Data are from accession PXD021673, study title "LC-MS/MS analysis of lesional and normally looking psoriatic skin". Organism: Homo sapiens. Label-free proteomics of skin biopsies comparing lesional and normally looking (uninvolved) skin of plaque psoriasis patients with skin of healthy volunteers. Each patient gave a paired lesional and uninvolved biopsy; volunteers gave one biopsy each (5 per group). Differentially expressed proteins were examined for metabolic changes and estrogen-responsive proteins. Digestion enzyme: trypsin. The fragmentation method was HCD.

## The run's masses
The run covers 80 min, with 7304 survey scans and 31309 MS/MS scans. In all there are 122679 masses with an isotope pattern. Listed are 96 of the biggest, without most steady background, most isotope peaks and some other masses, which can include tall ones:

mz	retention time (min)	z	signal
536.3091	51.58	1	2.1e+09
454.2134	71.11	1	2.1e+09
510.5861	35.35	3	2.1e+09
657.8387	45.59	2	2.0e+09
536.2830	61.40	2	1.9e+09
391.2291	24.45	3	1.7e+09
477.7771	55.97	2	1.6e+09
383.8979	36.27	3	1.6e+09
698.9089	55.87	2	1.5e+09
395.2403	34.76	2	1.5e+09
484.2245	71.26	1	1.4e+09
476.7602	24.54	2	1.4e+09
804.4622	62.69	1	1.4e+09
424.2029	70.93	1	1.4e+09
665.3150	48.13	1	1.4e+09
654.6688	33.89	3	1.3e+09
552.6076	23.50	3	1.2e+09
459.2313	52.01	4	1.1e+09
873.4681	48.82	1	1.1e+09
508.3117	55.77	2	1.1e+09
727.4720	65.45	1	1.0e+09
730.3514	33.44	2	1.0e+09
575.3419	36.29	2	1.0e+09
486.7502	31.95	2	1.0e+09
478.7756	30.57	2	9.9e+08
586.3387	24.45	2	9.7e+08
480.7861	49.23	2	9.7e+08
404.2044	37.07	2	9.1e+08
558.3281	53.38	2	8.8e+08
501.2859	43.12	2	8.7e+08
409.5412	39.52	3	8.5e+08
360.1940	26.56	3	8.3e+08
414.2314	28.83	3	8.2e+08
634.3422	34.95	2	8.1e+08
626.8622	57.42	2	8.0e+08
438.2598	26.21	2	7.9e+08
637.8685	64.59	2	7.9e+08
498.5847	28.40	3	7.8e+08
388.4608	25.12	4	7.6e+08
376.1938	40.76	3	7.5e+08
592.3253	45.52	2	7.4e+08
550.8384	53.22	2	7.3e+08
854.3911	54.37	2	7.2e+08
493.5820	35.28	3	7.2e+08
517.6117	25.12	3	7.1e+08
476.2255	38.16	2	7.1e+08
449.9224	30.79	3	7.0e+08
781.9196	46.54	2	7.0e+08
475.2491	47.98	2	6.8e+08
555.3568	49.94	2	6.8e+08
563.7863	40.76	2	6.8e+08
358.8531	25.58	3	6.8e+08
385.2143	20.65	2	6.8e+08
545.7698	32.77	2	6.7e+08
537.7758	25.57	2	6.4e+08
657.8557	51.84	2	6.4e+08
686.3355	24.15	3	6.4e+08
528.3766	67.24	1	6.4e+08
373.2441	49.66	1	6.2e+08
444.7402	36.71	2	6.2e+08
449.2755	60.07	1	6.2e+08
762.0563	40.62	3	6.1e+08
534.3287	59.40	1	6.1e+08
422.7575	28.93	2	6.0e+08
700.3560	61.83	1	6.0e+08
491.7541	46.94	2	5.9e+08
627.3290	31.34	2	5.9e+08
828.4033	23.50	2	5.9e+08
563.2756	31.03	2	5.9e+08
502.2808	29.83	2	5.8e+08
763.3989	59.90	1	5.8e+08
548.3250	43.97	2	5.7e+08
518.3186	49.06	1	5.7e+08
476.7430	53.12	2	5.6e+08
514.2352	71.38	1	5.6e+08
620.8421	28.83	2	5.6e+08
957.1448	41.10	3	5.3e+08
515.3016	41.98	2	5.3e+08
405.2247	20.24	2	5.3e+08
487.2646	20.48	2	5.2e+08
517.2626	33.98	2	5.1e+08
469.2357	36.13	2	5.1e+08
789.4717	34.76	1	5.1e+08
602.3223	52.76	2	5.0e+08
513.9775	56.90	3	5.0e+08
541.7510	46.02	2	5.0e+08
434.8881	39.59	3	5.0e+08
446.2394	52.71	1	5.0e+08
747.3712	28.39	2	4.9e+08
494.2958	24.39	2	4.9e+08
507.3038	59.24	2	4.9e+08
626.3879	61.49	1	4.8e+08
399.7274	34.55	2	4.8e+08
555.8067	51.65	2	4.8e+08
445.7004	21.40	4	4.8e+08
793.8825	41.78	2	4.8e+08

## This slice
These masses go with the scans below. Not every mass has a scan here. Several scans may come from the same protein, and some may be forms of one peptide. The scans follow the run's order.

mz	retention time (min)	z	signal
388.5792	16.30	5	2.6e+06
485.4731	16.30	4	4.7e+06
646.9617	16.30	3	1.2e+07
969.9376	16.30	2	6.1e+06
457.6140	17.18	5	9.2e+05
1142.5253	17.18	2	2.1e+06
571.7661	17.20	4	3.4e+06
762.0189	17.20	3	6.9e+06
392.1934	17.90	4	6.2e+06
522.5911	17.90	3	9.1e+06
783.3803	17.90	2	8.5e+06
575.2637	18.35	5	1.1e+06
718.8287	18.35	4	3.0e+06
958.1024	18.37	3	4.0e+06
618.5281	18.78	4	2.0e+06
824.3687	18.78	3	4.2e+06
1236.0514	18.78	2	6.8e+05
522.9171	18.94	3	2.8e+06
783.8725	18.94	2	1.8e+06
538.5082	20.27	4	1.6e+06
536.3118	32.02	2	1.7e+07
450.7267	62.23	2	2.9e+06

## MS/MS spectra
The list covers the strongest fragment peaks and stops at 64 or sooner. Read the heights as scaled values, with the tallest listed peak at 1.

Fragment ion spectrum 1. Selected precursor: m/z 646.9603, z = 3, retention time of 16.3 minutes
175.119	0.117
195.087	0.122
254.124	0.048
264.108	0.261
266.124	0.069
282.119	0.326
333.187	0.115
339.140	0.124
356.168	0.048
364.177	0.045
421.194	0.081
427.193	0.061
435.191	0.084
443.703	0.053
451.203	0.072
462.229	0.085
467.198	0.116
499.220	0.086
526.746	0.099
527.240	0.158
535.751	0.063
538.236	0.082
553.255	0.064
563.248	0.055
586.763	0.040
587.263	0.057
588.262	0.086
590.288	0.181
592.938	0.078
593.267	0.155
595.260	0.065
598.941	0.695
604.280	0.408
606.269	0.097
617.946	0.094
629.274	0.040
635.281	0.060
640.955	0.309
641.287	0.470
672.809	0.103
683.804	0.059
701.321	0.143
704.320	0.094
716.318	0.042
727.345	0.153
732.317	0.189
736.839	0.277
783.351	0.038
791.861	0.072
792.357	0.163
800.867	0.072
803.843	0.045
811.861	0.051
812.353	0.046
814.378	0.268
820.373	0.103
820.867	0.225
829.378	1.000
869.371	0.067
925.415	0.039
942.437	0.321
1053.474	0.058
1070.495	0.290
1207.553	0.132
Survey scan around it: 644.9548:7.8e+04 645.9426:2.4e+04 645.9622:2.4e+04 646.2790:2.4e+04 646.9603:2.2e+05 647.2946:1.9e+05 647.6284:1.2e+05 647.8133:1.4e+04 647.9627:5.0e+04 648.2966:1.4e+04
Possible peptides:
1. SGHGQAGHHQQSHQESAR [very high, 99%]
Source protein: Filaggrin (FLG, P20930)
Peaks accounted for: y(15)++ at 829.378, y(16)+++ at 598.941, prec-NH3+++ at 641.287, y(10)++ at 604.280, b(3)+ at 282.119, y(8)+ at 942.437, prec-H2O+++ at 640.955, y(9)+ at 1070.495, y(13)++ at 736.839, y(7)+ at 814.378, b(3)-H2O+ at 264.108, y(15)-NH3++ at 820.867, b(8)+ at 732.317, y(5)+ at 590.288, y(14)-NH3++ at 792.357, y(9)-NH3++ at 527.240, y(6)+ at 727.345, y(12)++ at 701.321, y(10)+ at 1207.553, b(4)+ at 339.140, int GH at 195.087, y(1)+ at 175.119, b(5)+ at 467.198, y(3)+ at 333.187, y(11)++ at 672.809, y(15)-H2O++ at 820.373, y(9)-H2O++ at 526.746, y(17)+++ at 617.946, a(8)+ at 704.320, b(10)++ at 499.220, y(4)+ at 462.229, b(9)++ at 435.191, b(6)+ at 538.236, y(14)++ at 800.867, y(14)-H2O++ at 791.861, int HQ at 266.124, b(9)+ at 869.371, b(7)+ at 595.260, y(15)+++ at 553.255, y(9)++ at 535.751, y(9)-NH3+ at 1053.474, b(11)++ at 563.248, a(3)+ at 254.124, b(15)++ at 803.843, y(6)++ at 364.177, y(8)-NH3+ at 925.415

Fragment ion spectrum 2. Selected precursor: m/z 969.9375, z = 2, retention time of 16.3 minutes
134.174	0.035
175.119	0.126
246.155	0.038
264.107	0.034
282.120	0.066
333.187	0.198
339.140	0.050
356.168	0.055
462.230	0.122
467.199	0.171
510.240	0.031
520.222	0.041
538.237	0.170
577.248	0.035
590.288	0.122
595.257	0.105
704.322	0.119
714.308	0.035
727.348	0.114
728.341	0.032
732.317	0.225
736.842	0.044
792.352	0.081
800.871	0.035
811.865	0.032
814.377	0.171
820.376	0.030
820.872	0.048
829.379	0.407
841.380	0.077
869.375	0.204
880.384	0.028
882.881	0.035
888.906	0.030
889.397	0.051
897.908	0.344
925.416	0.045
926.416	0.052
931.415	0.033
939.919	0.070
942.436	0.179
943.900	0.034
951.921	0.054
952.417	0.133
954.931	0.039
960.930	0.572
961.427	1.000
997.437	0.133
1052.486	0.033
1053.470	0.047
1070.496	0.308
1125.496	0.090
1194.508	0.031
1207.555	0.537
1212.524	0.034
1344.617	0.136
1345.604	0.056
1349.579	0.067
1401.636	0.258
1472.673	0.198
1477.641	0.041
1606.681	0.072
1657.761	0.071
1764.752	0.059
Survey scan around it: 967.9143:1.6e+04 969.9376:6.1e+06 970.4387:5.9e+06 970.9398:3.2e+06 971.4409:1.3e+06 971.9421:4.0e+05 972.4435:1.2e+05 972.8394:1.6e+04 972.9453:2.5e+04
Same neutral mass as scan 1, in a different charge state and at about the same time. The peaks in common include that scan's y(6)+, y(7)+, y(8)+, y(9)+, y(10)+, y(13)++, y(14)++ and y(15)++.
Possible peptides:
1. SGHGQAGHHQQSHQESAR [very high, 99%]
Source protein: Filaggrin (FLG, P20930)
Peaks accounted for: prec-NH3++ at 961.427, prec-H2O++ at 960.930, y(10)+ at 1207.555, y(15)++ at 829.379, y(16)++ at 897.908, y(9)+ at 1070.496, y(12)+ at 1401.636, b(8)+ at 732.317, b(9)+ at 869.375, y(13)+ at 1472.673, y(3)+ at 333.187, y(8)+ at 942.436, y(7)+ at 814.377, b(5)+ at 467.199, b(6)+ at 538.237, y(11)+ at 1344.617, b(10)+ at 997.437, y(1)+ at 175.119, y(5)+ at 590.288, y(4)+ at 462.230, a(8)+ at 704.322, y(6)+ at 727.348, b(7)+ at 595.257, b(11)+ at 1125.496, y(14)-NH3++ at 792.352, a(9)+ at 841.380, b(15)+ at 1606.681, y(15)+ at 1657.761, b(13)+ at 1349.579, b(3)+ at 282.120, b(17)+ at 1764.752, y(17)++ at 926.416, y(16)-NH3++ at 889.397, b(4)+ at 339.140, y(15)-NH3++ at 820.872, y(9)-NH3+ at 1053.470, y(8)-NH3+ at 925.416, y(13)++ at 736.842, b(14)+ at 1477.641, b(6)-H2O+ at 520.222, y(2)+ at 246.155, y(14)++ at 800.871, b(8)-H2O+ at 714.308, b(17)++ at 882.881, b(7)-H2O+ at 577.248, b(3)-H2O+ at 264.107, b(12)+ at 1212.524, y(9)-H2O+ at 1052.486, b(12)-H2O+ at 1194.508, a(6)+ at 510.240, y(15)-H2O++ at 820.376, y(16)-H2O++ at 888.906

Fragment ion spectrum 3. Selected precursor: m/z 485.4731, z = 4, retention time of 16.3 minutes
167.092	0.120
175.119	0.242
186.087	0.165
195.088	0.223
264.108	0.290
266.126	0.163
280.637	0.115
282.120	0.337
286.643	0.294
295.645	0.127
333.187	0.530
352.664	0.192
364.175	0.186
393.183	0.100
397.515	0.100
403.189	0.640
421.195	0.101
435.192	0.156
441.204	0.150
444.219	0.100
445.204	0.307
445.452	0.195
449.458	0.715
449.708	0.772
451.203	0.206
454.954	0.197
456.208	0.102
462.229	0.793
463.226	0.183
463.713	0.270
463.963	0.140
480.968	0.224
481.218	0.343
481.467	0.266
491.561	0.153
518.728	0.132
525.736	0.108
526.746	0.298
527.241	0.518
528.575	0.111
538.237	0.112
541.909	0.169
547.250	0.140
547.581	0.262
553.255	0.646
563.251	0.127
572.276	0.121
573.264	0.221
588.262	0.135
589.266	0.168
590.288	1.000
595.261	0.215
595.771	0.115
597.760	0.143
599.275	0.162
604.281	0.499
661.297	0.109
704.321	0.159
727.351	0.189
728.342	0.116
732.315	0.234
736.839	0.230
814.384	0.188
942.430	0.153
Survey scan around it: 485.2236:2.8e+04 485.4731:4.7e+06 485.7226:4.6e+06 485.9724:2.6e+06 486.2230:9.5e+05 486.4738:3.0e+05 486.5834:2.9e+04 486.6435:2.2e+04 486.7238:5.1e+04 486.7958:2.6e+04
Same neutral mass as scan 2, in a different charge state and at about the same time. Shared peaks include scan 2's y(1)+, y(3)+, y(4)+, y(5)+, y(6)+, y(7)+, y(8)+ and y(13)++.
Possible peptides:
1. SGHGQAGHHQQSHQESAR [very high, 99%]
Source protein: Filaggrin (FLG, P20930)
Peaks accounted for: y(5)+ at 590.288, y(4)+ at 462.229, y(16)++++ 13C at 449.708, y(16)++++ at 449.458, y(15)+++ at 553.255, y(10)+++ at 403.189, y(3)+ at 333.187, y(9)-NH3++ at 527.241, y(10)++ at 604.281, prec-NH3++++ at 481.218, b(3)+ at 282.120, y(4)-NH3+ at 445.204, y(9)-H2O++ at 526.746, y(5)-H2O++ at 286.643, b(3)-H2O+ at 264.108, y(17)++++ at 463.713, prec-NH3++++ 13C at 481.467, y(1)+ at 175.119, b(8)+ at 732.315, y(13)++ at 736.839, prec-H2O++++ at 480.968, int GH at 195.088, y(5)-NH3+ at 573.264, b(7)+ at 595.261, y(6)+ at 727.351, y(7)+ at 814.384, y(6)++ at 364.175, int GQ at 186.087, int HQ at 266.126, a(8)+ at 704.321, b(9)++ at 435.192, y(13)+++ at 491.561, y(8)+ at 942.430, b(12)-H2O++ at 597.760, y(17)++++ 13C at 463.963, b(11)++ at 563.251, y(5)++ at 295.645, y(5)-H2O+ at 572.276, int GH-CO at 167.092, y(10)-NH3++ at 595.771, b(6)+ at 538.237, y(4)-H2O+ at 444.219

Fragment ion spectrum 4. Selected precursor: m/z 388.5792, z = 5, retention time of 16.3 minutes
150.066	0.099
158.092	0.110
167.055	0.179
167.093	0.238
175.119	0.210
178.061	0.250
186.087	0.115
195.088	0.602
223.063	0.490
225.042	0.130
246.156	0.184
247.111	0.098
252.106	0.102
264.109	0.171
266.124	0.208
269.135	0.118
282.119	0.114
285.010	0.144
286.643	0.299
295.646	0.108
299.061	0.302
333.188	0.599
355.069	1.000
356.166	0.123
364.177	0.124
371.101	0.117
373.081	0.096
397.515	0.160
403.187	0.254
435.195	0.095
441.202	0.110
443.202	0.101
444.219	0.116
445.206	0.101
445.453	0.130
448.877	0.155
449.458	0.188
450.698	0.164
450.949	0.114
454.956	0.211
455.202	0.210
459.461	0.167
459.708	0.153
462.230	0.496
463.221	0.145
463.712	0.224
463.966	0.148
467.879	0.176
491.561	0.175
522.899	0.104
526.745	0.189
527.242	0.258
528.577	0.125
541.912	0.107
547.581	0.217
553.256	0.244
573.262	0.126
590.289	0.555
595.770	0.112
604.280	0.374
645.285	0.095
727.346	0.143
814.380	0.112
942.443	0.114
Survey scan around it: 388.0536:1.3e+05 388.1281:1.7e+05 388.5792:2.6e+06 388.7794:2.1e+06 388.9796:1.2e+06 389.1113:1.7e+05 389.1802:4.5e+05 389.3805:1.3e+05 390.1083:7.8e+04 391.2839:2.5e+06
Same neutral mass as scan 1, at another charge and at about the same time. Recurring here: scan 1's y(4)+, y(5)+, y(6)+, y(6)++, y(7)+, y(8)+, y(10)++ and y(15)+++.
Possible peptides:
1. SGHGQAGHHQQSHQESAR [very high, 99%]
Source protein: Filaggrin (FLG, P20930)
Peaks accounted for: int GH at 195.088, y(3)+ at 333.188, y(5)+ at 590.289, y(4)+ at 462.230, y(10)++ at 604.280, y(5)-H2O++ at 286.643, y(9)-NH3++ at 527.242, y(10)+++ at 403.187, y(15)+++ at 553.256, int GH-CO at 167.093, y(1)+ at 175.119, int HQ at 266.124, y(9)-H2O++ at 526.745, y(2)+ at 246.156, y(12)+++ at 467.879, y(13)+++ at 491.561, b(3)-H2O+ at 264.109, y(11)+++ at 448.877, y(6)+ at 727.346, y(5)-NH3+ at 573.262, y(6)++ at 364.177, y(4)-H2O+ at 444.219, int GQ at 186.087, y(8)+ at 942.443, b(3)+ at 282.119, y(10)-NH3++ at 595.770, y(7)+ at 814.380, y(1)-NH3+ at 158.092, y(5)++ at 295.646, y(4)-NH3+ at 445.206, b(9)++ at 435.195

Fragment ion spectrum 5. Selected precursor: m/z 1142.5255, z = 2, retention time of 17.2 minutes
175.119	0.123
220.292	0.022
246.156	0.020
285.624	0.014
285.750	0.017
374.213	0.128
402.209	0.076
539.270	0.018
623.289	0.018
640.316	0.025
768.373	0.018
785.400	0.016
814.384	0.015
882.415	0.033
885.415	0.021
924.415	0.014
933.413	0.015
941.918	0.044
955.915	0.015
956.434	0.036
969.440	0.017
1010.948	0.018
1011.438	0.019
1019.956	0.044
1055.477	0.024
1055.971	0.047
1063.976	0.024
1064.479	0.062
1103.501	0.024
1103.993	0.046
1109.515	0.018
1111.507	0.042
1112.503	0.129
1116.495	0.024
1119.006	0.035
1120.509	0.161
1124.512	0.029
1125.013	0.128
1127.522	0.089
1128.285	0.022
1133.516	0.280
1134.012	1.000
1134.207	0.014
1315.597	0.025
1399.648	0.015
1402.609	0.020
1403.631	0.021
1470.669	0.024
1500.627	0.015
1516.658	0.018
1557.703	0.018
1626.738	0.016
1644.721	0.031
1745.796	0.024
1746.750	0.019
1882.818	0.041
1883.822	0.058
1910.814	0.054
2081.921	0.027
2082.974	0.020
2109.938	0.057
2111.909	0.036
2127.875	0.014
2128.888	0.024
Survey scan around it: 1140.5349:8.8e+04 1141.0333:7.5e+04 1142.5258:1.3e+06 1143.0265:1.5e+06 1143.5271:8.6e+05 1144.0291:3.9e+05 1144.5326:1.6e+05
Possible peptides:
1. SGTRHTQNSSSGQAASSHEQAR [very high, 99%]
Source protein: Filaggrin (FLG, P20930)
Peaks accounted for: prec-NH3++ at 1134.012, prec-H2O++ at 1133.516, y(3)+ at 374.213, y(1)+ at 175.119, b(4)+ at 402.209, y(18)+ 13C at 1883.822, b(21)+ at 2109.938, b(19)+ at 1910.814, b(21)++ 13C at 1055.971, y(18)++ at 941.918, b(20)++ at 1019.956, y(18)+ at 1882.818, b(8)+ at 882.415, b(17)+ at 1644.721, y(11)-NH3+ at 1124.512, a(21)+ at 2081.921, y(13)+ at 1315.597, b(6)+ at 640.316, b(15)+ at 1470.669, b(21)++ at 1055.477, y(17)+ at 1745.796, y(8)+ at 885.415, y(2)+ at 246.156, y(14)+ at 1402.609, b(20)-NH3++ at 1011.438, b(7)+ at 768.373, b(6)-NH3+ at 623.289, y(15)+ at 1516.658, b(16)+ at 1557.703, b(20)-H2O++ at 1010.948, b(5)+ at 539.270, b(9)+ at 969.440, b(17)-H2O+ at 1626.738, y(18)-NH3++ at 933.413, y(7)+ at 814.384, b(14)+ at 1399.648, b(19)++ at 955.915

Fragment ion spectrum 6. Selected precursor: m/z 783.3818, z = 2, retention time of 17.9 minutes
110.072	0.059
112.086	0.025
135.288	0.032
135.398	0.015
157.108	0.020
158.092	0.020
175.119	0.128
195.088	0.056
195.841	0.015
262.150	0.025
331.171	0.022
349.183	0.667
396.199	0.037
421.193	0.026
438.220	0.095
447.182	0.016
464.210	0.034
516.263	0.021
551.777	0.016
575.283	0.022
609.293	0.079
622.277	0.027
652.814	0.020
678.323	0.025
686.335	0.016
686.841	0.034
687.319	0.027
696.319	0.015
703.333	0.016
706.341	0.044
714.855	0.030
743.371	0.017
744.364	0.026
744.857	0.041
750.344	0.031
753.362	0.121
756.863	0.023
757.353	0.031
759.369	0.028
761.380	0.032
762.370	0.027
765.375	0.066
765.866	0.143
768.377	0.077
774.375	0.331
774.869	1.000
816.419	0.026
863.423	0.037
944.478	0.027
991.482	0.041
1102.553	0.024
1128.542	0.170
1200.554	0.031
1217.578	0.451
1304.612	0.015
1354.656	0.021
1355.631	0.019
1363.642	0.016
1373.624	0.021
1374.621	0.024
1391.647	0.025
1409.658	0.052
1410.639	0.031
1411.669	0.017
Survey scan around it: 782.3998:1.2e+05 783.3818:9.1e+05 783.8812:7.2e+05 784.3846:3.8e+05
Possible peptides:
1. HGSRHQLQSADSSR [very high, 99%]
Source protein: Filaggrin (FLG, P20930)
Peaks accounted for: prec-NH3++ at 774.869, y(3)+ at 349.183, b(11)+ at 1217.578, prec-H2O++ at 774.375, y(10)+ at 1128.542, y(1)+ at 175.119, b(4)+ at 438.220, b(11)++ at 609.293, immonium H at 110.072, b(2)+ at 195.088, y(13)-NH3++ at 706.341, y(9)+ at 991.482, y(8)+ at 863.423, y(4)+ at 464.210, b(11)-NH3+ at 1200.554, y(7)+ at 750.344, y(13)++ at 714.855, y(6)+ at 622.277, b(8)+ at 944.478, b(13)-H2O++ at 687.319, b(4)-NH3+ at 421.193, b(7)+ at 816.419, y(2)+ at 262.150, immonium R-NH3 at 112.086, b(13)+ at 1391.647, b(10)+ at 1102.553, b(13)-NH3+ at 1374.621, y(3)-H2O+ at 331.171, b(5)+ at 575.283, b(13)-H2O+ at 1373.624, y(12)-NH3+ at 1354.656, b(9)++ at 516.263, b(12)++ at 652.814, y(1)-H2O+ at 157.108, y(1)-NH3+ at 158.092, y(13)-NH3+ at 1411.669, y(12)++ at 686.335, b(10)++ at 551.777, y(4)-NH3+ at 447.182, a(13)+ at 1363.642, b(6)+ at 703.333, b(12)+ at 1304.612, b(13)++ at 696.319

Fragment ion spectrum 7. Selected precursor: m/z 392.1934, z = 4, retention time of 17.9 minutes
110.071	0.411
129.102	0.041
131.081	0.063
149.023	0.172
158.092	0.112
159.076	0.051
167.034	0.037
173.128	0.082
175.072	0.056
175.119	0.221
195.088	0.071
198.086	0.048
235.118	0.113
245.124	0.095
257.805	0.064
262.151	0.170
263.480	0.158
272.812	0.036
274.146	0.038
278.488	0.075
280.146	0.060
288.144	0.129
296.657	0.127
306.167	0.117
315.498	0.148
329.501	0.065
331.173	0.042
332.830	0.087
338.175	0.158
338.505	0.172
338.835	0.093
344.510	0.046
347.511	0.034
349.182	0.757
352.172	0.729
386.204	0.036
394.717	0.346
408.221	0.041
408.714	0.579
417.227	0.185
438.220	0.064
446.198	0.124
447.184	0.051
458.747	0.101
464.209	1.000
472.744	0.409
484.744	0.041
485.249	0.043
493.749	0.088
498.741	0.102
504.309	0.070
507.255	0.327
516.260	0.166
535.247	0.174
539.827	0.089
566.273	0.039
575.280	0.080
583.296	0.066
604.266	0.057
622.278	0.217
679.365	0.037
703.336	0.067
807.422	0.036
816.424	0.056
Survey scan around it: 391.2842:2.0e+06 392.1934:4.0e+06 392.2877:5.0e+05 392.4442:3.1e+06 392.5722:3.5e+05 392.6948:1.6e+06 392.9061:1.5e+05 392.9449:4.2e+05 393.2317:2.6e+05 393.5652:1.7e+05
Same neutral mass as scan 6, in a different charge state and at about the same time. The peaks in common include scan 6's b(6)+, b(7)+, b(9)++, y(1)+, y(2)+, y(3)+, y(4)+ and y(6)+.
Possible peptides:
1. HGSRHQLQSADSSR [very high, 99%]
Source protein: Filaggrin (FLG, P20930)
Peaks accounted for: y(4)+ at 464.209, y(3)+ at 349.182, b(6)++ at 352.172, b(7)++ at 408.714, immonium H at 110.071, b(8)++ at 472.744, b(9)-H2O++ at 507.255, y(1)+ at 175.119, y(6)+ at 622.278, y(5)+ at 535.247, y(2)+ at 262.151, b(9)++ at 516.260, b(8)+++ at 315.498, b(5)++ at 288.144, y(4)-H2O+ at 446.198, b(6)+++ at 235.118, y(1)-NH3+ at 158.092, y(2)-NH3+ at 245.124, b(5)+ at 575.280, b(2)+ at 195.088, b(6)+ at 703.336, b(4)+ at 438.220, int SA-CO at 131.081, y(6)-H2O+ at 604.266, int SS at 175.072, b(7)+ at 816.424, int SA at 159.076, y(4)-NH3+ at 447.184, b(9)+++ at 344.510, y(3)-H2O+ at 331.173, b(7)+++ at 272.812

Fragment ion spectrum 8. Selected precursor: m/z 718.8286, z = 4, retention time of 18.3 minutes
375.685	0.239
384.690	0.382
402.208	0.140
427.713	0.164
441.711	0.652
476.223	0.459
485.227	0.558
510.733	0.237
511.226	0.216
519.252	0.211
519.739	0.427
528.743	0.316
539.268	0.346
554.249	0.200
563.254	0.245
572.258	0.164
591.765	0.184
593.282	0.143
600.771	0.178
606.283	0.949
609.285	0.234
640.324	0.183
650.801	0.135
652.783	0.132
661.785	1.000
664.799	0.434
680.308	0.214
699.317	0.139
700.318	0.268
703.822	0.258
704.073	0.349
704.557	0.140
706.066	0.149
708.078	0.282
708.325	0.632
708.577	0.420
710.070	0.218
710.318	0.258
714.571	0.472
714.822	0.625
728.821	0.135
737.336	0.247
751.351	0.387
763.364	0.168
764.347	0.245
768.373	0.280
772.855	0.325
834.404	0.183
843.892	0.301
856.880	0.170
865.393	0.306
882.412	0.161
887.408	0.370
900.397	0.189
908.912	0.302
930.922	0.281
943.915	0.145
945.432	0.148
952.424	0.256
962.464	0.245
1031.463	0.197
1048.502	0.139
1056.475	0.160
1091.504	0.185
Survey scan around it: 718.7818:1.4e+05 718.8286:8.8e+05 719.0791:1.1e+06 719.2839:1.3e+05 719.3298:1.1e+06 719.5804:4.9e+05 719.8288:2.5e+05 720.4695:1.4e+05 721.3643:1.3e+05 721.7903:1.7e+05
Relative to scan 5, this peptide measures about 588.25 Da heavier. The peaks in common include that scan's b(4)+, b(5)+, b(7)+ and b(8)+. Moved by the same mass: scan 5's y(1)+ to 763.364 (y(7)+ here), y(2)+ to 834.404 (y(8)+ here), y(3)+ to 962.464 (y(9)+ here).
Possible peptides:
1. SGTRHTQNSSSGQAASSHEQAR(cit)SSAGER [high, 90%]
Source protein: Filaggrin (FLG, P20930)
Peaks accounted for: y(6)+ at 606.283, b(8)++ at 441.711, prec-NH3++++ 13C at 714.822, b(9)++ at 485.227, prec-NH3++++ at 714.571, b(9)-H2O++ at 476.223, b(13)++ at 664.799, b(10)-H2O++ at 519.739, b(7)-NH3+ at 751.351, b(7)++ at 384.690, b(5)+ at 539.268, y(15)++ at 772.855, b(10)++ at 528.743, y(17)++ at 865.393, y(18)++ at 908.912, b(7)+ at 768.373, b(14)++ at 700.318, y(19)++ at 952.424, y(14)++ at 737.336, y(15)-NH3++ at 764.347, y(9)+ at 962.464, b(11)-H2O++ at 563.254, b(7)-H2O++ at 375.685, y(5)+ at 519.252, y(18)-NH3++ at 900.397, y(10)+ at 1091.504, b(12)-H2O++ at 591.765, y(8)+ at 834.404, b(12)++ at 600.771, y(17)-NH3++ at 856.880, y(7)+ at 763.364, b(11)++ at 572.258, b(8)+ at 882.412, b(10)+ at 1056.475, y(9)-NH3+ at 945.432, y(19)-NH3++ at 943.915, b(4)+ at 402.208, y(14)-NH3++ at 728.821

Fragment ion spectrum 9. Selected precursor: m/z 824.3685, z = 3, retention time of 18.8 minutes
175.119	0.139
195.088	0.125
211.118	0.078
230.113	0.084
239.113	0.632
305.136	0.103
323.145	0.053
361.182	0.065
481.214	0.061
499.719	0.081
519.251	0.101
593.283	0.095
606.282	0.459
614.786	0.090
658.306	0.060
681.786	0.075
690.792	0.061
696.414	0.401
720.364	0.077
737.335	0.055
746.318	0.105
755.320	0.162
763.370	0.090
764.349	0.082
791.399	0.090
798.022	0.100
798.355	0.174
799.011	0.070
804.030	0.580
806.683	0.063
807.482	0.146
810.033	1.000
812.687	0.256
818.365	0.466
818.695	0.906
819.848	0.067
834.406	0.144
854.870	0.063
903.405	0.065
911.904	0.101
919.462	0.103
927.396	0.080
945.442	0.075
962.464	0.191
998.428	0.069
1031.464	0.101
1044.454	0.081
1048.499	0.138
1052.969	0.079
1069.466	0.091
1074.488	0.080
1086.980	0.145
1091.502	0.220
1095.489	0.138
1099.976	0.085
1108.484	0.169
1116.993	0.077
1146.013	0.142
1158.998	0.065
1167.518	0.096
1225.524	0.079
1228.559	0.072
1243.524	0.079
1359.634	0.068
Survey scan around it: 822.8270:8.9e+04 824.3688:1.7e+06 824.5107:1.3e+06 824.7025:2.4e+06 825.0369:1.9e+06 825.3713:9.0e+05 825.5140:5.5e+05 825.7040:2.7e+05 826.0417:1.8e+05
Against scan 8, the neutral mass is about 401.20 Da lighter. The peaks in common include that scan's y(5)+, y(6)+, y(7)+, y(8)+, y(9)+, y(10)+ and y(14)++. Moved by the same mass, divided by the ion's charge: scan 8's b(8)+ to 481.214 (b(4)+ here), b(14)++ to 499.719 (b(10)++ here).
Possible peptides:
1. HTQNSSSGQAASSHEQAR(cit)SSAGER [high, 90%]
Source protein: Filaggrin (FLG, P20930)
Peaks accounted for: prec-NH3+++ at 818.695, b(2)+ at 239.113, prec-H2O+++ at 818.365, y(6)+ at 606.282, y(10)+ at 1091.502, y(9)+ at 962.464, y(22)-NH3++ at 1108.484, b(15)++ at 755.320, y(8)+ at 834.406, y(1)+ at 175.119, b(15)-H2O++ at 746.318, y(5)+ at 519.251, y(23)++ at 1167.518, b(11)+ at 1069.466, y(11)++ at 614.786, y(7)+ at 763.370, int TQ at 230.113, y(15)-NH3++ at 764.349, y(21)-NH3++ at 1044.454, b(10)++ at 499.719, b(9)+ at 927.396, y(10)-NH3+ at 1074.488, y(21)++ at 1052.969, b(13)+ at 1243.524, b(13)-H2O+ at 1225.524, a(2)+ at 211.118, y(22)++ at 1116.993, y(9)-NH3+ at 945.442, b(14)-H2O++ at 681.786, y(11)+ at 1228.559, b(10)+ at 998.428, y(23)-NH3++ at 1158.998, y(3)+ at 361.182, b(17)++ at 854.870, b(14)++ at 690.792, b(4)+ at 481.214, y(12)++ at 658.306, y(14)++ at 737.335

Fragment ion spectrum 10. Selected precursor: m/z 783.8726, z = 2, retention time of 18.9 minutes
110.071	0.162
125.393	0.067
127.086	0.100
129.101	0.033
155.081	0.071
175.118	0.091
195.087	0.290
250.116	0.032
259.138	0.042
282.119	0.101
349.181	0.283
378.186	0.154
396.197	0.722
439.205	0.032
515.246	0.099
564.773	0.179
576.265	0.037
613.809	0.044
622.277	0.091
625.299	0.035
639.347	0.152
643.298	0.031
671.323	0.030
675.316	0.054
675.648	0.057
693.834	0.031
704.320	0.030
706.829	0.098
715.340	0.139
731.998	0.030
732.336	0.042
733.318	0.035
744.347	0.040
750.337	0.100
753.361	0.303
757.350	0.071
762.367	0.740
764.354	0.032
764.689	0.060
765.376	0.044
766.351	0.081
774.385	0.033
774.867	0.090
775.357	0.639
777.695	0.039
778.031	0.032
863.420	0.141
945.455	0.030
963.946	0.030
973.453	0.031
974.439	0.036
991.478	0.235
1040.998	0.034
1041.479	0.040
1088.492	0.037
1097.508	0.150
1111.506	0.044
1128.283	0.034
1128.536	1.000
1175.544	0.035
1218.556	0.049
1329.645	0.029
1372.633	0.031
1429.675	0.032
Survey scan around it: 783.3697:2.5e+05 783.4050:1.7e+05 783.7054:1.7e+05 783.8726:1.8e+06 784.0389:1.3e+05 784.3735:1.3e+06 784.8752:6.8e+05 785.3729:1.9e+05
Relative to scan 6, this peptide measures about 0.98 Da heavier. Recurring here: scan 6's b(2)+, y(1)+, y(3)+, y(6)+, y(7)+, y(8)+, y(9)+ and y(10)+. Moved by the same mass: scan 6's b(4)+ to 439.205, b(5)+ to 576.265, b(6)+ to 704.320, b(8)+ to 945.455, b(11)+ to 1218.556.
Possible peptides:
1. HGSR(cit)HQLQSADSSR [high, 90%]
Source protein: Filaggrin (FLG, P20930)
Peaks accounted for: y(10)+ at 1128.536, prec-NH3++ at 775.357, b(2)+ at 195.087, y(3)+ at 349.181, y(9)+ at 991.478, y(10)++ at 564.773, immonium H at 110.071, y(8)+ at 863.420, y(13)++ at 715.340, b(3)+ at 282.119, y(7)+ at 750.337, y(13)-NH3++ at 706.829, y(1)+ at 175.118, y(6)+ at 622.277, prec-H2O++ at 774.867, b(11)+ at 1218.556, y(10)-NH3+ at 1111.506, b(5)+ at 576.265, y(13)+ at 1429.675, b(4)+ at 439.205, b(8)+ at 945.455, b(6)+ at 704.320

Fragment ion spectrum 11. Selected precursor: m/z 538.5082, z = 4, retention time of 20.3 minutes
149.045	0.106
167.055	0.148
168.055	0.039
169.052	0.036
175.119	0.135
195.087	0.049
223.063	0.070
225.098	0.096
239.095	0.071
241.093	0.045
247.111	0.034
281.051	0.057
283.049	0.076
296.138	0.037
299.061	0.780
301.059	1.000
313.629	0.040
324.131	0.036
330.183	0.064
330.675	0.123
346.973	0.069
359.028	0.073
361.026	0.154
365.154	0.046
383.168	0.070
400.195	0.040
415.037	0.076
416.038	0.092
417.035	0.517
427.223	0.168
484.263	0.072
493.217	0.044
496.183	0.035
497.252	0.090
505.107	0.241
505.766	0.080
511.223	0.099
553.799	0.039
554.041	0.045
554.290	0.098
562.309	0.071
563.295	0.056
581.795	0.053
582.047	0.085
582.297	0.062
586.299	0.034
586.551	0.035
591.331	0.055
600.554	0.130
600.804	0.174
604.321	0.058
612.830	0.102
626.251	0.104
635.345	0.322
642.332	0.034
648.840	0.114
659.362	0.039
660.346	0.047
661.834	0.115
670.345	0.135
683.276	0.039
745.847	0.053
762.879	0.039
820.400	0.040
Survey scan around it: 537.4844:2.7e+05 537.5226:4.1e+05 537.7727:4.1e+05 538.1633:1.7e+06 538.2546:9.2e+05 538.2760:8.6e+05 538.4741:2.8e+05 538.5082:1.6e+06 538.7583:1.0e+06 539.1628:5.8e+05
Possible peptides:
1. HSASQDGQ(deam)DTIRGHPGSSRR isolated at M+1 [high, 90%]
Source protein: Filaggrin (FLG, P20930)
Peaks accounted for: y(8)++ at 427.223, y(1)+ at 175.119, b(6)+ at 626.251, b(5)+ at 511.223, b(2)+ at 225.098, y(5)+ at 562.309, b(4)+ at 383.168, y(6)++ at 330.183, b(4)-H2O+ at 365.154, b(5)-H2O+ at 493.217, y(15)++ at 820.400, b(6)++ at 313.629, y(6)+ at 659.362, b(7)+ at 683.276, y(14)++ at 762.879, b(3)+ at 296.138, b(5)-H2O++ at 247.111, y(6)-NH3+ at 642.332

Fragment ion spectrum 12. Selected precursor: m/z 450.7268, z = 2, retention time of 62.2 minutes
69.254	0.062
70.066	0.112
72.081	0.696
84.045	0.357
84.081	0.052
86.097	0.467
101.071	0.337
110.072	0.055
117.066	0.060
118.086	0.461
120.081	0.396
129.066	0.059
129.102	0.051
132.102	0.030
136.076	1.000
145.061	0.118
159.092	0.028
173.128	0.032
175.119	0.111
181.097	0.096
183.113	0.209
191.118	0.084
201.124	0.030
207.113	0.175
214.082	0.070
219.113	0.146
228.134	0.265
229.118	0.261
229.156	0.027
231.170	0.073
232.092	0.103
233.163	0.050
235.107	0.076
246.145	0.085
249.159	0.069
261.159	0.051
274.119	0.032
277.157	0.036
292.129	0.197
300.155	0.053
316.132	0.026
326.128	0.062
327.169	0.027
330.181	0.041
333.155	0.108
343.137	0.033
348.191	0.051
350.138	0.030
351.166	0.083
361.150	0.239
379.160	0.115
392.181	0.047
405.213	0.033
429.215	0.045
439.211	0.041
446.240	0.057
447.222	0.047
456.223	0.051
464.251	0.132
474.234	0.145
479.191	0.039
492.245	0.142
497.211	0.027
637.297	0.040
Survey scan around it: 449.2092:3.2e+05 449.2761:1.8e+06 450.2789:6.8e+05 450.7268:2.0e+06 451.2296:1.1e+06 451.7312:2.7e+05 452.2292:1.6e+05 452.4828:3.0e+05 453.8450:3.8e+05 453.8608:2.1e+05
Possible peptides:
1. SGSFLYQV [low, 50%]
2. SGSFIYQV [low, 50%]
These differ only by I and L, which have the same mass.
Source protein: Filaggrin (FLG, P20930)
Peaks accounted for under the best match: immonium Y at 136.076, immonium V at 72.081, immonium L/I at 86.097, y(1)+ at 118.086, immonium F at 120.081, immonium Q-NH3 at 84.045, immonium Q at 101.071, y(2)-H2O+ at 228.134, y(2)-NH3+ at 229.118, b(4)-H2O+ at 361.150, int YQ at 292.129, int SF-CO at 207.113, b(5)-H2O+ at 474.234, b(5)+ at 492.245, a(5)+ at 464.251, b(2)+ at 145.061, b(4)+ at 379.160, b(3)+ at 232.092, y(2)+ at 246.145, a(4)+ at 351.166, int SF at 235.107, b(3)-H2O+ at 214.082, a(2)+ at 117.066, int FL at 261.159, int SFL at 348.191, int FL-CO at 233.163, y(3)-NH3+ at 392.181, int SFL-H2O at 330.181, b(6)-H2O+ at 637.297, int LYQ at 405.213

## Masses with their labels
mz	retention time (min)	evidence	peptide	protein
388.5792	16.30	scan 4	SGHGQAGHHQQSHQESAR	FLG
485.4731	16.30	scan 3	SGHGQAGHHQQSHQESAR	FLG
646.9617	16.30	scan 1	SGHGQAGHHQQSHQESAR	FLG
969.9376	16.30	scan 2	SGHGQAGHHQQSHQESAR	FLG
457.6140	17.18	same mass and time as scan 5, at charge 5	SGTRHTQNSSSGQAASSHEQAR	FLG
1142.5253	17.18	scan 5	SGTRHTQNSSSGQAASSHEQAR	FLG
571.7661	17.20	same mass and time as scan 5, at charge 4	SGTRHTQNSSSGQAASSHEQAR	FLG
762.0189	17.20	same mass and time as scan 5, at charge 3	SGTRHTQNSSSGQAASSHEQAR	FLG
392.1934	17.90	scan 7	HGSRHQLQSADSSR	FLG
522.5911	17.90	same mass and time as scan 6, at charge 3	HGSRHQLQSADSSR	FLG
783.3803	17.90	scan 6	HGSRHQLQSADSSR	FLG
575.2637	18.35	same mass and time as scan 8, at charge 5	SGTRHTQNSSSGQAASSHEQAR(cit)SSAGER	FLG
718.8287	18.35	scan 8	SGTRHTQNSSSGQAASSHEQAR(cit)SSAGER	FLG
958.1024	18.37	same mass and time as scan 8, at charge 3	SGTRHTQNSSSGQAASSHEQAR(cit)SSAGER	FLG
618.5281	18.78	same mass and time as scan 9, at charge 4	HTQNSSSGQAASSHEQAR(cit)SSAGER	FLG
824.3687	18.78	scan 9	HTQNSSSGQAASSHEQAR(cit)SSAGER	FLG
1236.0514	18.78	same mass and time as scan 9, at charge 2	HTQNSSSGQAASSHEQAR(cit)SSAGER	FLG
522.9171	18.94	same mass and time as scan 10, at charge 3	HGSR(cit)HQLQSADSSR	FLG
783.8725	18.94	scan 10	HGSR(cit)HQLQSADSSR	FLG
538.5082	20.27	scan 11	HSASQDGQ(deam)DTIRGHPGSSRR isolated at M+1	FLG
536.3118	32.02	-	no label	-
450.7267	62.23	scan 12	SGSFLYQV (I or L uncertain)	FLG

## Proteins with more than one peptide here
- Scans 1, 2, 3, 4, 5, 6, 7, 8, 9, 10, 11 and 12: 7 peptides of Filaggrin (FLG, P20930). These scans cover residues 680-721, 763-780, 790-797 and 831-850 of its 4061 residues.